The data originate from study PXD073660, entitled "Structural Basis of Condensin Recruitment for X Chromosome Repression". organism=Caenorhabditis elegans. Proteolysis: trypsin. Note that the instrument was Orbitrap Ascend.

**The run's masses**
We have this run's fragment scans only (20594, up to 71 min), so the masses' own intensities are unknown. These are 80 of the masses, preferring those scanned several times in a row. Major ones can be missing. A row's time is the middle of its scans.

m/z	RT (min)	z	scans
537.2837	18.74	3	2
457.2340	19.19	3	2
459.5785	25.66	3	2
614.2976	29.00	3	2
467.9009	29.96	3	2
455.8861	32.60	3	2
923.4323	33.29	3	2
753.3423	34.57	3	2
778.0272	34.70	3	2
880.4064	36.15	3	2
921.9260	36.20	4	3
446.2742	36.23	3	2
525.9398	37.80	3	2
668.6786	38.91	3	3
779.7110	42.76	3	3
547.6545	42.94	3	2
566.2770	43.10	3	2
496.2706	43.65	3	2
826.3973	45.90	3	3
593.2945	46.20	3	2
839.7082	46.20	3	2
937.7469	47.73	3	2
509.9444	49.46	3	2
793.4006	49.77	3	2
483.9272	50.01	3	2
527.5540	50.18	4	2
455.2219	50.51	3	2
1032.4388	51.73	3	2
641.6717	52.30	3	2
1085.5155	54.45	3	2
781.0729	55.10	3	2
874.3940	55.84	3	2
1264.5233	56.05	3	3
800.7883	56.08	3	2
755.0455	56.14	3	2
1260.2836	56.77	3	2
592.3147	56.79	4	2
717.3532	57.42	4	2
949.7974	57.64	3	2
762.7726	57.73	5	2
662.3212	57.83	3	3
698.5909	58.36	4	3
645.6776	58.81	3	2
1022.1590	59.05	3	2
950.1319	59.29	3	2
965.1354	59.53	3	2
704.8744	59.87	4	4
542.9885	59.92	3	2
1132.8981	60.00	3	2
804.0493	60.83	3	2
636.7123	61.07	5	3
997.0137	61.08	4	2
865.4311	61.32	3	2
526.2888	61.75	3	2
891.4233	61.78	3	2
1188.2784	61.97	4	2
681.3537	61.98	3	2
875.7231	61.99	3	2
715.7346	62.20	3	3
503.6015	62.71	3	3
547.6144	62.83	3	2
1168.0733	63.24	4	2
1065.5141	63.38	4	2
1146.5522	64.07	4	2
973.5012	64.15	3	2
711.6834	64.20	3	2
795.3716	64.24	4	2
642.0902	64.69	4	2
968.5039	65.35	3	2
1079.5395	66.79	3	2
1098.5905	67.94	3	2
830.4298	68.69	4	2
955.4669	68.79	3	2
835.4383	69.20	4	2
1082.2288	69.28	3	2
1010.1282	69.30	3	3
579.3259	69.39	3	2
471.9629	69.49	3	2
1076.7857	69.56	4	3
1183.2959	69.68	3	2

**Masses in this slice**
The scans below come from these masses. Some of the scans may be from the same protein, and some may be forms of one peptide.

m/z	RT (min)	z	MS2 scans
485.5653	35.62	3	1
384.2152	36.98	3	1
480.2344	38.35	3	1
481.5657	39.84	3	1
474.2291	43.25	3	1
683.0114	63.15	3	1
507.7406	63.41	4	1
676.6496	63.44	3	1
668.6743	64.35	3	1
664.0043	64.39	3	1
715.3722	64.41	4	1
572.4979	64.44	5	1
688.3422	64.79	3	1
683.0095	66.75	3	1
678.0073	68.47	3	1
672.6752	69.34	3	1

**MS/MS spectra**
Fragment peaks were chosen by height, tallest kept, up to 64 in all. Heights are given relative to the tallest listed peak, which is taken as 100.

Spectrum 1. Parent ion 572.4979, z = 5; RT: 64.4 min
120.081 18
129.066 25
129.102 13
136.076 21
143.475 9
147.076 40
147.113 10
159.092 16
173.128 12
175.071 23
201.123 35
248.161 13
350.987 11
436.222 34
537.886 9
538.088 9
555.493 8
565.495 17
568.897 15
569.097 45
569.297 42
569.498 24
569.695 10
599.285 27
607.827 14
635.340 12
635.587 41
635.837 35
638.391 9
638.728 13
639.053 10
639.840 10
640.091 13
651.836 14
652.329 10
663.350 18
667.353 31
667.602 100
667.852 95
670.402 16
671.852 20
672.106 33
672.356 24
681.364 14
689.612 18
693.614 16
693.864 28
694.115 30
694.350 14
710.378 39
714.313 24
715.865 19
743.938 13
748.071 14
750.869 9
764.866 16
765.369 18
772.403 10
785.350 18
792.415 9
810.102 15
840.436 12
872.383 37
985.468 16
Shortlist:
#1 SSQQWISHYFRILKVLSADYGMTK 99%
Protein: Condensin complex subunit 1 (dpy-28, Q9U2M1)
Matched peaks: F immonium = 120.08, y1-H2O = 129.10, Y immonium = 136.08, a2 = 147.08, y1 = 147.11, W immonium = 159.09, b2 = 175.07, y2 = 248.16, y4 = 436.22, precursor-H2O 5+ = 568.90, precursor-NH3 5+ = 569.10, precursor-NH3 5+ isotope = 569.30, precursor-NH3 5+ 2nd isotope = 569.50, precursor-NH3 5+ 3rd isotope = 569.70, y5 = 599.29, y17 3+ = 681.36, y18 3+ = 710.38, y6 = 714.31, y19 3+ = 748.07, y7 = 785.35, y20 3+ = 810.10, y8 = 872.38, y9 = 985.47

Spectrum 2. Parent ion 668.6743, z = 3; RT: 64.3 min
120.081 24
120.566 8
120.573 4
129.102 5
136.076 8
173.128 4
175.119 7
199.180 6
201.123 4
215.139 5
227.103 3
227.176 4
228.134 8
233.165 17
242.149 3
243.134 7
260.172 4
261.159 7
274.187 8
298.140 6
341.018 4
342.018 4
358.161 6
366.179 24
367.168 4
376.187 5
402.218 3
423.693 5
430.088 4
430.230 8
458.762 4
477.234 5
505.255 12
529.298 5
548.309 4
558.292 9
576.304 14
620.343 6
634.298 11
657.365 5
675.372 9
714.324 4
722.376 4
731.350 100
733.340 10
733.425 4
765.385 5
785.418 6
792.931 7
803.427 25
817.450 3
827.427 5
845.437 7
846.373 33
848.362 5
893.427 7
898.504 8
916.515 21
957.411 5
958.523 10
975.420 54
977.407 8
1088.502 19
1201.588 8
Shortlist:
#1 FLDTVVQLLEDPENMAR[+14.0157] 50%
#2 FLDTVVQLLEDPE[+14.0157]NMAR 15%
Protein: Condensin complex subunit 1 (dpy-28, Q9U2M1), if the peptide is right
Matched peaks under the best match: F immonium = 120.08, TV-CO internal = 173.13, LL-CO internal = 199.18, TV internal = 201.12, LE-CO internal = 215.14, PE internal = 227.10, LL internal = 227.18, VQ internal = 228.13, a2 = 233.17, QL internal = 242.15, LE internal = 243.13, y2 = 260.17, b2 = 261.16, LED internal = 358.16, y6 2+ = 366.18, b3 = 376.19, y7 2+ = 423.69, b4 = 477.23, y4 = 505.26, a5 = 548.31, b5-H2O = 558.29, b5 = 576.30, y5 = 634.30, b6-H2O = 657.37, b6 = 675.37, y6-NH3 = 714.32, y6 = 731.35, b7-H2O = 785.42, b7 = 803.43, y7 = 846.37, b8-H2O = 898.50, b8 = 916.52, y8-H2O = 957.41, y8 = 975.42, y9 = 1088.50, y10 = 1201.59

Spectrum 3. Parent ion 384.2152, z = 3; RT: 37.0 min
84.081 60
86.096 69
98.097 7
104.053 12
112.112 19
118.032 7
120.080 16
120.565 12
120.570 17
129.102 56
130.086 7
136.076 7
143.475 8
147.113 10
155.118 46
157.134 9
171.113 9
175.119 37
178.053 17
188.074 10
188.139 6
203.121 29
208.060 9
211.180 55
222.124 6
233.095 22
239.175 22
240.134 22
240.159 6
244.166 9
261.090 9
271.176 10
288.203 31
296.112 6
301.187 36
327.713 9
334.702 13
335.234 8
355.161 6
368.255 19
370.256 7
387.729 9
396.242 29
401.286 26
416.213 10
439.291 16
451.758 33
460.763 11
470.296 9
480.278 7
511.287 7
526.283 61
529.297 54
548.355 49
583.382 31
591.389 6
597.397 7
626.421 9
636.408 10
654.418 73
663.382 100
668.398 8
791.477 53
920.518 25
Shortlist:
#1 VMEKDFLLR 99%
Protein: Condensin complex subunit 1 (dpy-28, Q9U2M1)
Matched peaks: K-NH3 immonium = 84.08, L/I immonium = 86.10, M immonium = 104.05, F immonium = 120.08, y1 = 175.12, a2 = 203.12, ME-CO internal = 233.10, ME internal = 261.09, y2-NH3 = 271.18, y2 = 288.20, y6-NH3 2+ = 387.73, y6 2+ = 396.24, y3 = 401.29, y7-H2O 2+ = 451.76, y7 2+ = 460.76, y8 2+ = 526.28, y4 = 548.36, y5 = 663.38, y6 = 791.48, y7 = 920.52

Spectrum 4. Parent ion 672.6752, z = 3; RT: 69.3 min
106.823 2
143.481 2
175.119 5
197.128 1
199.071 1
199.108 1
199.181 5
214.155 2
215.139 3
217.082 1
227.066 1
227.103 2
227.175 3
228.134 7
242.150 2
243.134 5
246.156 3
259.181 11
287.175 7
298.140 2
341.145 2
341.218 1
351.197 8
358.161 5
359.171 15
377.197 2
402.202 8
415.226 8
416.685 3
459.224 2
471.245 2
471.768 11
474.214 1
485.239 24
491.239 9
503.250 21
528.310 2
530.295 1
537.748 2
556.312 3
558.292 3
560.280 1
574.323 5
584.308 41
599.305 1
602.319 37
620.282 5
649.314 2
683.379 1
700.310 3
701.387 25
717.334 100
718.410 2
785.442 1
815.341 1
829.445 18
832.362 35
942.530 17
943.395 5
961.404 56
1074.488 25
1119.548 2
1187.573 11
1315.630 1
Shortlist:
#1 [+26.0157]-FLDTVVQLLEDPENMAR 85%
Protein: Condensin complex subunit 1 (dpy-28, Q9U2M1)
Matched peaks: y1 = 175.12, DT-H2O internal = 199.07, PE-CO internal = 199.11, LL-CO internal = 199.18, QL-CO internal = 214.16, LE-CO internal = 215.14, DT internal = 217.08, PE internal = 227.10, LL internal = 227.18, VQ internal = 228.13, QL internal = 242.15, LE internal = 243.13, y2 = 246.16, a2 = 259.18, b2 = 287.18, PEN internal = 341.15, VQL internal = 341.22, LED internal = 358.16, y6 2+ = 359.17, y3 = 377.20, b3 = 402.20, y7 2+ = 416.69, LLED internal = 471.25, y4-NH3 = 474.21, b4-H2O = 485.24, y4 = 491.24, b4 = 503.25, y9 2+ = 537.75, a5 = 574.32, b5-H2O = 584.31, b5 = 602.32, y5 = 620.28, y11-H2O 2+ = 649.31, b6-H2O = 683.38, y6-NH3 = 700.31, b6 = 701.39, y6 = 717.33, y7-NH3 = 815.34, b7 = 829.45, y7 = 832.36, b8 = 942.53, y8-H2O = 943.40, y8 = 961.40, y9 = 1074.49, y10 = 1187.57, y11 = 1315.63

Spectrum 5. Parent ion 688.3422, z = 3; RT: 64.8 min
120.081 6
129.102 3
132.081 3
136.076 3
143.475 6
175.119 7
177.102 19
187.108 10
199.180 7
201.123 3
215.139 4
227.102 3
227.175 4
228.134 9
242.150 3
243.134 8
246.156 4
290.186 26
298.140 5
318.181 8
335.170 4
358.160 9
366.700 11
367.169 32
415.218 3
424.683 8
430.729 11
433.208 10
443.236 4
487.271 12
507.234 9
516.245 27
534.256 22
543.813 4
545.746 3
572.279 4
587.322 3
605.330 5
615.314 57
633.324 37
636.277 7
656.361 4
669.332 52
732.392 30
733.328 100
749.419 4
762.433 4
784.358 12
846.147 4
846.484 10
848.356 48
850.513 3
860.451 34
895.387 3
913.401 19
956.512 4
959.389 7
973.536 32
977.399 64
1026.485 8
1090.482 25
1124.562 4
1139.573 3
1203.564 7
Shortlist:
#1 [+57.0215]-FLDTVVQLLEDPENM[+15.9949]AR 65%
Protein: Condensin complex subunit 1 (dpy-28, Q9U2M1), if the peptide is right
Matched peaks: F immonium = 120.08, y1 = 175.12, a1 = 177.10, LL-CO internal = 199.18, TV internal = 201.12, LE-CO internal = 215.14, PE internal = 227.10, LL internal = 227.18, VQ internal = 228.13, QL internal = 242.15, LE internal = 243.13, y2 = 246.16, a2 = 290.19, b2 = 318.18, y6-CH4SO 2+ = 335.17, y6-H2O 2+ = 358.16, y6 2+ = 367.17, DTVV internal = 415.22, y7 2+ = 424.68, b3 = 433.21, y4-CH4SO = 443.24, y4 = 507.23, b4-H2O = 516.25, b4 = 534.26, y9 2+ = 545.75, y5-CH4SO = 572.28, a5 = 605.33, b5-H2O = 615.31, b5 = 633.32, y5 = 636.28, y6-CH4SO = 669.33, b6 = 732.39, y6 = 733.33, y7-CH4SO = 784.36, y7 = 848.36, b7 = 860.45, y8-CH4SO = 913.40, b8-NH3 = 956.51, y8-H2O = 959.39, b8 = 973.54, y8 = 977.40, y9-CH4SO = 1026.49, y9 = 1090.48, y10-CH4SO = 1139.57, y10 = 1203.56

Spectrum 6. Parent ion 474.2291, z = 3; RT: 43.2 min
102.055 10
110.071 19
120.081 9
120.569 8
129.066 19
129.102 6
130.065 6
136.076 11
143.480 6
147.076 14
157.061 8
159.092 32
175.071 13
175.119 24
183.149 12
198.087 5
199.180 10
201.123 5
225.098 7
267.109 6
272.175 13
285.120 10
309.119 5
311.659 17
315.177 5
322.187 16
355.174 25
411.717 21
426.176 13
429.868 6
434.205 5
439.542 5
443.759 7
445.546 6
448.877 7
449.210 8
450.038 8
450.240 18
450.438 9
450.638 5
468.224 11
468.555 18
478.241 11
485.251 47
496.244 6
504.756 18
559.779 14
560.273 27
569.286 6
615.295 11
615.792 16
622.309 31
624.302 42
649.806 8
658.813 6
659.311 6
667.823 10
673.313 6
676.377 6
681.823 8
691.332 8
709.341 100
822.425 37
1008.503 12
Shortlist:
#1 SS[-18.0106]QQWISHYFR 40%
#2 S[-18.0106]SQQWISHYFR 40%
Protein: Condensin complex subunit 1 (dpy-28, Q9U2M1), if the peptide is right
Matched peaks under the best match: H immonium = 110.07, F immonium = 120.08, a2 = 129.07, Y immonium = 136.08, b2 = 157.06, W immonium = 159.09, y1 = 175.12, S[-18.0106]Q internal = 198.09, IS internal = 201.12, SH internal = 225.10, b3-H2O = 267.11, b3 = 285.12, y4 2+ = 311.66, y2 = 322.19, y5 2+ = 355.17, y6 2+ = 411.72, precursor-H2O 3+ = 468.22, precursor-NH3 3+ = 468.56, y3 = 485.25, y7-NH3 2+ = 496.24, y7 2+ = 504.76, y8-H2O 2+ = 559.78, y8-NH3 2+ = 560.27, y4 = 622.31, y9-NH3 2+ = 624.30, y10-NH3 2+ = 658.81, y10-NH3 2+ isotope = 659.31, y5-H2O = 691.33, y5 = 709.34, y6 = 822.43, y7 = 1008.50

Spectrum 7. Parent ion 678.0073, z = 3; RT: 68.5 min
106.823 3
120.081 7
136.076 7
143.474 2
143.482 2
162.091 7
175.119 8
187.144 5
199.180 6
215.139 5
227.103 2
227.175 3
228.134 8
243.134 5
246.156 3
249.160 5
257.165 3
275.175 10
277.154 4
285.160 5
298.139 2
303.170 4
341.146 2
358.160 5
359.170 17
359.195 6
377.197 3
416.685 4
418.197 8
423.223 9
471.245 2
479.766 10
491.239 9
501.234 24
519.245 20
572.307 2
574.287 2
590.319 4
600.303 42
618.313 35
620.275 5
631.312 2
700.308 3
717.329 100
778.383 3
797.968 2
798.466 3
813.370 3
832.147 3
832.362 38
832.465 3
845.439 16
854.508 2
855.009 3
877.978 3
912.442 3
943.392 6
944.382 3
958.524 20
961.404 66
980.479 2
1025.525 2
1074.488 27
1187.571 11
Compared with scan 4, this peptide measures about 16.00 Da heavier. Shared peaks include scan 4's y4, y6, y6 2+, y7, y7 2+, y8, y9 and y10. Shifted by that mass: that scan's b2 to 303.17, b3 to 418.20, b4 to 519.25, b5 to 618.31, b7 to 845.44.
Shortlist:
#1 [+42.0106]-FLDTVVQLLEDPENMAR 85%
Protein: Condensin complex subunit 1 (dpy-28, Q9U2M1)
Matched peaks: F immonium = 120.08, a1 = 162.09, y1 = 175.12, LL-CO internal = 199.18, LE-CO internal = 215.14, PE internal = 227.10, LL internal = 227.18, VQ internal = 228.13, LE internal = 243.13, y2 = 246.16, a2 = 275.18, b2-H2O = 285.16, b2 = 303.17, PEN internal = 341.15, LED internal = 358.16, y6 2+ = 359.17, y3 = 377.20, y7 2+ = 416.69, b3 = 418.20, LLED internal = 471.25, y4 = 491.24, b4-H2O = 501.23, b4 = 519.25, a5 = 590.32, b5-H2O = 600.30, b5 = 618.31, y6-NH3 = 700.31, y6 = 717.33, y7 = 832.36, b7 = 845.44, y8-H2O = 943.39, y8-NH3 = 944.38, b8 = 958.52, y8 = 961.40, y9 = 1074.49, y10 = 1187.57

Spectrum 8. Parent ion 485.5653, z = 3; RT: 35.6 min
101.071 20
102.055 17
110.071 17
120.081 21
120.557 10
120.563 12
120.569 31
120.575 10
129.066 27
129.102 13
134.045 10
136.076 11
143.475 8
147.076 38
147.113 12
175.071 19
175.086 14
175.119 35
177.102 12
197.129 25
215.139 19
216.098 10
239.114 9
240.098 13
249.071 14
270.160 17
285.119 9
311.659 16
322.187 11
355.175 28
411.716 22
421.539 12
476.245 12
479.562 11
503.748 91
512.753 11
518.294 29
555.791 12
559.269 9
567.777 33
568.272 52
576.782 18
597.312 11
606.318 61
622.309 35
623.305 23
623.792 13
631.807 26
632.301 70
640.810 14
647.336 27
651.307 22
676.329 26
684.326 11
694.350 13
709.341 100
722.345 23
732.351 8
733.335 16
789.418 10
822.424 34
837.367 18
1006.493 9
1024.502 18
Shortlist:
#1 SSQQW[+15.9949]ISHYFR 90%
Protein: Condensin complex subunit 1 (dpy-28, Q9U2M1)
Matched peaks: Q immonium = 101.07, H immonium = 110.07, F immonium = 120.08, Y immonium = 136.08, a2 = 147.08, b2 = 175.07, y1 = 175.12, SQ internal = 216.10, b3-H2O = 285.12, y4 2+ = 311.66, y2 = 322.19, y5 2+ = 355.18, y6 2+ = 411.72, precursor-H2O 3+ = 479.56, y7-H2O 2+ = 503.75, y7 2+ = 512.75, y8-H2O 2+ = 567.78, y8-NH3 2+ = 568.27, y8 2+ = 576.78, y4 = 622.31, y9-H2O 2+ = 631.81, y9-NH3 2+ = 632.30, y9 2+ = 640.81, y10 2+ = 684.33, y5 = 709.34, y6 = 822.42, y7-H2O = 1006.49, y7 = 1024.50

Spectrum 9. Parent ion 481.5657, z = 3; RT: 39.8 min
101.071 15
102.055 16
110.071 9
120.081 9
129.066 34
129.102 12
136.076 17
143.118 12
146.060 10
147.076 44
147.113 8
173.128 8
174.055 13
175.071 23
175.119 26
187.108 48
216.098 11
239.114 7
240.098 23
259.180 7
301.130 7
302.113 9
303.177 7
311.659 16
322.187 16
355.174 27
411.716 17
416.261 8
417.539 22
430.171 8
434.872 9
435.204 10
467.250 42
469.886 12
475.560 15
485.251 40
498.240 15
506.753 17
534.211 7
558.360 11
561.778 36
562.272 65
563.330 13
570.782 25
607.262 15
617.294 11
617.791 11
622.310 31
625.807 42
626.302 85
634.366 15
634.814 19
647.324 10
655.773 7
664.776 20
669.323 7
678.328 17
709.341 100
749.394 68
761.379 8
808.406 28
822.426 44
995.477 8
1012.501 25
Against scan 8, the neutral mass is about 12.00 Da lighter. The peaks in common include scan 8's y1, y2, y4, y4 2+, y5, y5 2+, y6 and y6 2+. Moved by the same mass, divided by the ion's charge: scan 8's y7 to 1012.50, y7 2+ to 506.75, y8 2+ to 570.78, y9 2+ to 634.81, y10 2+ to 678.33.
Shortlist:
#1 SSQQW[+3.9949]ISHYFR 90%
Protein: Condensin complex subunit 1 (dpy-28, Q9U2M1)
Matched peaks: Q immonium = 101.07, H immonium = 110.07, F immonium = 120.08, Y immonium = 136.08, a2 = 147.08, b2 = 175.07, y1 = 175.12, SQ internal = 216.10, HY internal = 301.13, y4 2+ = 311.66, y2 = 322.19, y5 2+ = 355.17, y6 2+ = 411.72, precursor-H2O 3+ = 475.56, y3 = 485.25, y7-NH3 2+ = 498.24, y7 2+ = 506.75, y8-H2O 2+ = 561.78, y8-NH3 2+ = 562.27, y8 2+ = 570.78, y4 = 622.31, y9-H2O 2+ = 625.81, y9-NH3 2+ = 626.30, y9 2+ = 634.81, y10-H2O 2+ = 669.32, y10 2+ = 678.33, y5 = 709.34, y6 = 822.43, y7-NH3 = 995.48, y7 = 1012.50

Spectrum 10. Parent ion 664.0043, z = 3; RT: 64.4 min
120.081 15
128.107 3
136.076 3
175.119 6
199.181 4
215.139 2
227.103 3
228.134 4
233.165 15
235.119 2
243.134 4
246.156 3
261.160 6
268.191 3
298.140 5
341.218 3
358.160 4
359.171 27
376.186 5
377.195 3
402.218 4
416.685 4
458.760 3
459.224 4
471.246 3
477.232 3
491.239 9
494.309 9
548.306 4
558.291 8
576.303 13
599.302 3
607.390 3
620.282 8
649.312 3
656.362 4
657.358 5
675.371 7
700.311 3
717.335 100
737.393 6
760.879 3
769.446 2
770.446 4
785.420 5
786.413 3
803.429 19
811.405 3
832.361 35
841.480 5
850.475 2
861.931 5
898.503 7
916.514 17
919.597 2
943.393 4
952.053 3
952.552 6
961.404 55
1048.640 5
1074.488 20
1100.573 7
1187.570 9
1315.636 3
Compared with scan 4, the neutral mass is about 26.01 Da lighter. The peaks in common include scan 4's y6, y6 2+, y7, y7 2+, y8, y9, y10 and y11. Shifted by that mass: that scan's b2 to 261.16, b3 to 376.19, b4 to 477.23, b5 to 576.30, b6 to 675.37.
Shortlist:
#1 FLDTVVQLLEDPENMAR 99%
Protein: Condensin complex subunit 1 (dpy-28, Q9U2M1)
Matched peaks: F immonium = 120.08, y1 = 175.12, LE-CO internal = 215.14, PE internal = 227.10, VQ internal = 228.13, a2 = 233.17, LE internal = 243.13, y2 = 246.16, b2 = 261.16, VQL internal = 341.22, LED internal = 358.16, y6 2+ = 359.17, b3 = 376.19, y3 = 377.20, y7 2+ = 416.69, b4-H2O = 459.22, LLED internal = 471.25, b4 = 477.23, y4 = 491.24, a5 = 548.31, b5-H2O = 558.29, b5 = 576.30, y5 = 620.28, y11-H2O 2+ = 649.31, b6-H2O = 657.36, b6 = 675.37, y6-NH3 = 700.31, y6 = 717.34, b7-H2O = 785.42, b7 = 803.43, y7 = 832.36, b8-H2O = 898.50, b8 = 916.51, y8-H2O = 943.39, y8 = 961.40, y9 = 1074.49, y10 = 1187.57, y11 = 1315.64

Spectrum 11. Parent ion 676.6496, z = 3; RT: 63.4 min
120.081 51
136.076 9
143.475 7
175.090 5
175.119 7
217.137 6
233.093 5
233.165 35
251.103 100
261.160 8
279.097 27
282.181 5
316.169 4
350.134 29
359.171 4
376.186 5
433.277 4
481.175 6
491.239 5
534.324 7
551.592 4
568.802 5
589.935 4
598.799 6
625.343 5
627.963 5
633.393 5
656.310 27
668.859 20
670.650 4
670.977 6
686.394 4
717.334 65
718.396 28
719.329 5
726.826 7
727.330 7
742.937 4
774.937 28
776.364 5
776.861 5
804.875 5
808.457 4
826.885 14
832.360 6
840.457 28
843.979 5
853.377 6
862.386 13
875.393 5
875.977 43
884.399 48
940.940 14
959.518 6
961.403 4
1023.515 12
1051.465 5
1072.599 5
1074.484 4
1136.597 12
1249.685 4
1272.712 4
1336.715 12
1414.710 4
Shortlist: no peptide assigned

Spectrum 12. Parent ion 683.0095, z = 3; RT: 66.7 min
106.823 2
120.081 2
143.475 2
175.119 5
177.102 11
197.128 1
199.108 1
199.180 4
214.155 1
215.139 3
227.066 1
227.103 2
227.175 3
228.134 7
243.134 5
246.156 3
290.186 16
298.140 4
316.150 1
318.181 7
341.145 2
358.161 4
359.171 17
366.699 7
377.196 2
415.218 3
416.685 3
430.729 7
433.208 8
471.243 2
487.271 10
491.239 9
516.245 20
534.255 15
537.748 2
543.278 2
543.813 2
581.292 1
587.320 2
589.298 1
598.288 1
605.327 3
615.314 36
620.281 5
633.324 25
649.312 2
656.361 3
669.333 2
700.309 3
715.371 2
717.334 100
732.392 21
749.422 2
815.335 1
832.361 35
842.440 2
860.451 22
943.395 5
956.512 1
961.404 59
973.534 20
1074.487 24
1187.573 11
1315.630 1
Compared with scan 10, the neutral mass is about 57.02 Da heavier. The peaks in common include that scan's y6, y6 2+, y7, y7 2+, y8, y9, y10 and y11. Moved by the same mass: that scan's b2 to 318.18, b3 to 433.21, b4 to 534.26, b5 to 633.32, b6 to 732.39.
Shortlist:
#1 [+57.0215]-FLDTVVQLLEDPENMAR 60%
Protein: Condensin complex subunit 1 (dpy-28, Q9U2M1), if the peptide is right
Matched peaks: F immonium = 120.08, y1 = 175.12, a1 = 177.10, PE-CO internal = 199.11, LL-CO internal = 199.18, LE-CO internal = 215.14, PE internal = 227.10, LL internal = 227.18, VQ internal = 228.13, LE internal = 243.13, y2 = 246.16, a2 = 290.19, DTV-H2O internal = 298.14, DTV internal = 316.15, b2 = 318.18, PEN internal = 341.15, LED internal = 358.16, y6 2+ = 359.17, y3 = 377.20, DTVV internal = 415.22, y7 2+ = 416.69, b3 = 433.21, LLED internal = 471.24, y4 = 491.24, b4-H2O = 516.25, b4 = 534.26, y9 2+ = 537.75, a5 = 605.33, b5-H2O = 615.31, y5 = 620.28, b5 = 633.32, y11-H2O 2+ = 649.31, y6-NH3 = 700.31, y6 = 717.33, b6 = 732.39, y7-NH3 = 815.34, y7 = 832.36, b7-H2O = 842.44, b7 = 860.45, y8-H2O = 943.40, b8-NH3 = 956.51, y8 = 961.40, b8 = 973.53, y9 = 1074.49, y10 = 1187.57, y11 = 1315.63

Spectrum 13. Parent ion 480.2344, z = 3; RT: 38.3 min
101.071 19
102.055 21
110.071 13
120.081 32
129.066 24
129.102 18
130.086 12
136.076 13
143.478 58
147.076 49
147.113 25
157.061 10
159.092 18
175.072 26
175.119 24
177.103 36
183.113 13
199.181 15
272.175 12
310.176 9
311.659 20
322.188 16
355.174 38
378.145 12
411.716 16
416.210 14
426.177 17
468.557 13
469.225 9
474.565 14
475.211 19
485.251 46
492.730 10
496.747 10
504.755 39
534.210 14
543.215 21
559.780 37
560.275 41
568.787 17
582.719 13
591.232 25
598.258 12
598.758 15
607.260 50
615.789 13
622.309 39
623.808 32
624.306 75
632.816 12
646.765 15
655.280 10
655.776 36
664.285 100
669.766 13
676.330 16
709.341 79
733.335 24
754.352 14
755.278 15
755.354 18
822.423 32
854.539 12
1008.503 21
Compared with scan 9, the neutral mass is about 3.99 Da lighter. Recurring here: scan 9's y2, y3, y4, y4 2+, y5, y5 2+, y6 and y6 2+. Shifted by that mass, divided by the ion's charge: scan 9's y7 to 1008.50, y7 2+ to 504.76, y8 2+ to 568.79, y9 2+ to 632.82, y10 2+ to 676.33.
Shortlist:
#1 SSQQWISHYFR 99%
Protein: Condensin complex subunit 1 (dpy-28, Q9U2M1)
Matched peaks: Q immonium = 101.07, H immonium = 110.07, F immonium = 120.08, Y immonium = 136.08, a2 = 147.08, b2-H2O = 157.06, W immonium = 159.09, b2 = 175.07, y1 = 175.12, y4 2+ = 311.66, y2 = 322.19, y5 2+ = 355.17, y6 2+ = 411.72, y3 = 485.25, y7 2+ = 504.76, y8-H2O 2+ = 559.78, y8-NH3 2+ = 560.28, y8 2+ = 568.79, y4 = 622.31, y9-H2O 2+ = 623.81, y9-NH3 2+ = 624.31, y9 2+ = 632.82, y10 2+ = 676.33, y5 = 709.34, y6 = 822.42, y7 = 1008.50

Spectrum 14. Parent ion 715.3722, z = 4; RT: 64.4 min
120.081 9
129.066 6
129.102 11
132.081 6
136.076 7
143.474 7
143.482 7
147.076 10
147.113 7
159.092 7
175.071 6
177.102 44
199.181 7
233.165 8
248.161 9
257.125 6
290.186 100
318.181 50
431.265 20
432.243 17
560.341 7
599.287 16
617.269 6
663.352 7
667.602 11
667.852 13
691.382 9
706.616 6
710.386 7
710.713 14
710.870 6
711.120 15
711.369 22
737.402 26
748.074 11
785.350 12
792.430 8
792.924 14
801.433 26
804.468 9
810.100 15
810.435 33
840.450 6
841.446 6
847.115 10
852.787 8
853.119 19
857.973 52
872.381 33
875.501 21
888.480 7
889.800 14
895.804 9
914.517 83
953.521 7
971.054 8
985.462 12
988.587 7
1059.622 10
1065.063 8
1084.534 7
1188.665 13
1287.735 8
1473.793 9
The same neutral mass as scan 1, at another charge and at about the same time. Recurring here: scan 1's y1, y2, y5, y7, y8, y9, y19 3+ and y20 3+.
Shortlist:
#1 SSQQWISHYFRILKVLSADYGMTK 99%
Protein: Condensin complex subunit 1 (dpy-28, Q9U2M1)
Matched peaks: F immonium = 120.08, y1-H2O = 129.10, Y immonium = 136.08, a2 = 147.08, y1 = 147.11, W immonium = 159.09, b2 = 175.07, y2 = 248.16, y5 = 599.29, b5 = 617.27, precursor-H2O 4+ = 710.87, precursor-NH3 4+ = 711.12, precursor-NH3 4+ isotope = 711.37, y19 3+ = 748.07, y7 = 785.35, y20 3+ = 810.10, y20 3+ isotope = 810.44, y21 3+ = 852.79, y21 3+ isotope = 853.12, y8 = 872.38, y9 = 985.46, y18 2+ = 1065.06, y10 = 1084.53

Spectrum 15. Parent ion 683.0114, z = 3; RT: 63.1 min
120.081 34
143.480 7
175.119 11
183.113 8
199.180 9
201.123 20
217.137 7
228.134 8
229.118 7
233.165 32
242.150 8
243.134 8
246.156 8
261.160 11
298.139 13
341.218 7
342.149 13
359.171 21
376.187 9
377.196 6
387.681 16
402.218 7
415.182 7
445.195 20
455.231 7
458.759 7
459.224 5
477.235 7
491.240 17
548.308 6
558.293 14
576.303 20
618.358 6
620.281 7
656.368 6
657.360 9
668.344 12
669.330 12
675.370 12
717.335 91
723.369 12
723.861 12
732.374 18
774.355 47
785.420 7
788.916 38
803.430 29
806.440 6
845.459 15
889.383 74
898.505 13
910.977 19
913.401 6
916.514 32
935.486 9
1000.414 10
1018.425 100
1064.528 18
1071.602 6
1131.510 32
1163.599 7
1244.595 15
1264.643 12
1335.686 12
Compared with scan 10, the neutral mass is about 57.02 Da heavier. The peaks in common include scan 10's b8, y1, y2, y3, y4, y5, y6 and y6 2+. Moved by the same mass, divided by the ion's charge: that scan's y7 to 889.38, y7 2+ to 445.20, y8 to 1018.43, y9 to 1131.51, y10 to 1244.60.
Shortlist:
#1 FLDTVVQLLED[+57.0215]PENMAR 70%
Protein: Condensin complex subunit 1 (dpy-28, Q9U2M1), if the peptide is right
Matched peaks: F immonium = 120.08, y1 = 175.12, TV-H2O internal = 183.11, TV internal = 201.12, VQ internal = 228.13, LD internal = 229.12, a2 = 233.17, QL internal = 242.15, LE internal = 243.13, y2 = 246.16, b2 = 261.16, VQL internal = 341.22, y6 2+ = 359.17, b3 = 376.19, y3 = 377.20, LED[+57.0215] internal = 415.18, y7 2+ = 445.20, b4-H2O = 459.22, b4 = 477.24, y4 = 491.24, a5 = 548.31, b5-H2O = 558.29, b5 = 576.30, y5 = 620.28, b6-H2O = 657.36, b6 = 675.37, y6 = 717.34, b7-H2O = 785.42, b7 = 803.43, y7 = 889.38, b8-H2O = 898.51, b8 = 916.51, y8-H2O = 1000.41, y8 = 1018.43, y9 = 1131.51, y10 = 1244.60

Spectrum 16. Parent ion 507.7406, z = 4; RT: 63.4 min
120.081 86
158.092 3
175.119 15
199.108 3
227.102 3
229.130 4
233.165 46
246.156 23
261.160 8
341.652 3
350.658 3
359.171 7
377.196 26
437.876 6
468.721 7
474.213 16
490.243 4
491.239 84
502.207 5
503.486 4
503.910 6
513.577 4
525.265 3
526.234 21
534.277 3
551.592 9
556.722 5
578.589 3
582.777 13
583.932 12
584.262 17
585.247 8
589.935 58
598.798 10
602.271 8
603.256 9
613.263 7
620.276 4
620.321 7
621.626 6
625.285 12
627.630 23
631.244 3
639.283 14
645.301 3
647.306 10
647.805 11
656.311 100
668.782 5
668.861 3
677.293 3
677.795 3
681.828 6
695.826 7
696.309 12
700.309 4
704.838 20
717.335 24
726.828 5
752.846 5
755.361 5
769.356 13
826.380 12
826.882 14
Compared with scan 10, the neutral mass is about 37.94 Da heavier. Recurring here: that scan's b2, y1, y2, y3, y4, y5, y6 and y6 2+.
Shortlist:
#1 FLDTVVQLLEDPENMAR with a calcium ion in place of two protons (+37.947 Da); the site is not settled 90%
Protein: Condensin complex subunit 1 (dpy-28, Q9U2M1)
Matched peaks: F immonium = 120.08, y1-NH3 = 158.09, y1 = 175.12, PE-CO internal = 199.11, PE internal = 227.10, y2-NH3 = 229.13, a2 = 233.17, y2 = 246.16, b2 = 261.16, y6-NH3 2+ = 350.66, y6 2+ = 359.17, y3 = 377.20, y4-NH3 = 474.21, y4 = 491.24, precursor-NH3 4+ = 503.49, y9 2+ = 556.72, y5-H2O = 602.27, y5-NH3 = 603.26, y10 2+ = 613.26, y5 = 620.28, y11-NH3 2+ = 668.78, y11 2+ = 677.29, y11 2+ isotope = 677.80, y6-NH3 = 700.31, y6 = 717.34, y12 2+ = 726.83, y14 2+ = 826.88

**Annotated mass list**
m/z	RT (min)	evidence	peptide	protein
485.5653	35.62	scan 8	SSQQW[+15.9949]ISHYFR	dpy-28
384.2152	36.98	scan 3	VMEKDFLLR	dpy-28
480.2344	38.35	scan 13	SSQQWISHYFR	dpy-28
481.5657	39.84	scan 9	SSQQW[+3.9949]ISHYFR	dpy-28
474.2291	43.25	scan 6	SS[-18.0106]QQWISHYFR (only a guess)	dpy-28, if the peptide is right
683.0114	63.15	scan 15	FLDTVVQLLED[+57.0215]PENMAR (uncertain)	dpy-28, if the peptide is right
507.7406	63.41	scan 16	FLDTVVQLLEDPENMAR + a calcium ion in place of two protons (+37.947 Da) (site open)	dpy-28
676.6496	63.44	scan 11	not assigned	-
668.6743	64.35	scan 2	FLDTVVQLLEDPENMAR[+14.0157] (uncertain)	dpy-28, if the peptide is right
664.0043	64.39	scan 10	FLDTVVQLLEDPENMAR	dpy-28
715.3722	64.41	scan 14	SSQQWISHYFRILKVLSADYGMTK	dpy-28
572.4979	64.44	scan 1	SSQQWISHYFRILKVLSADYGMTK	dpy-28
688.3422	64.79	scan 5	[+57.0215]-FLDTVVQLLEDPENM[+15.9949]AR (uncertain)	dpy-28, if the peptide is right
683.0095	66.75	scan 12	[+57.0215]-FLDTVVQLLEDPENMAR (uncertain)	dpy-28, if the peptide is right
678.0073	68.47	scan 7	[+42.0106]-FLDTVVQLLEDPENMAR	dpy-28
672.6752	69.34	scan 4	[+26.0157]-FLDTVVQLLEDPENMAR	dpy-28

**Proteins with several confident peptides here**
- Scans 1, 3, 4, 7, 8, 9, 10, 13, 14 and 16: 4 peptides of Condensin complex subunit 1 (dpy-28, Q9U2M1). These scans cover residues 239-288 of its 1499 residues. Scans 2, 5, 6, 12 and 15 may belong here too.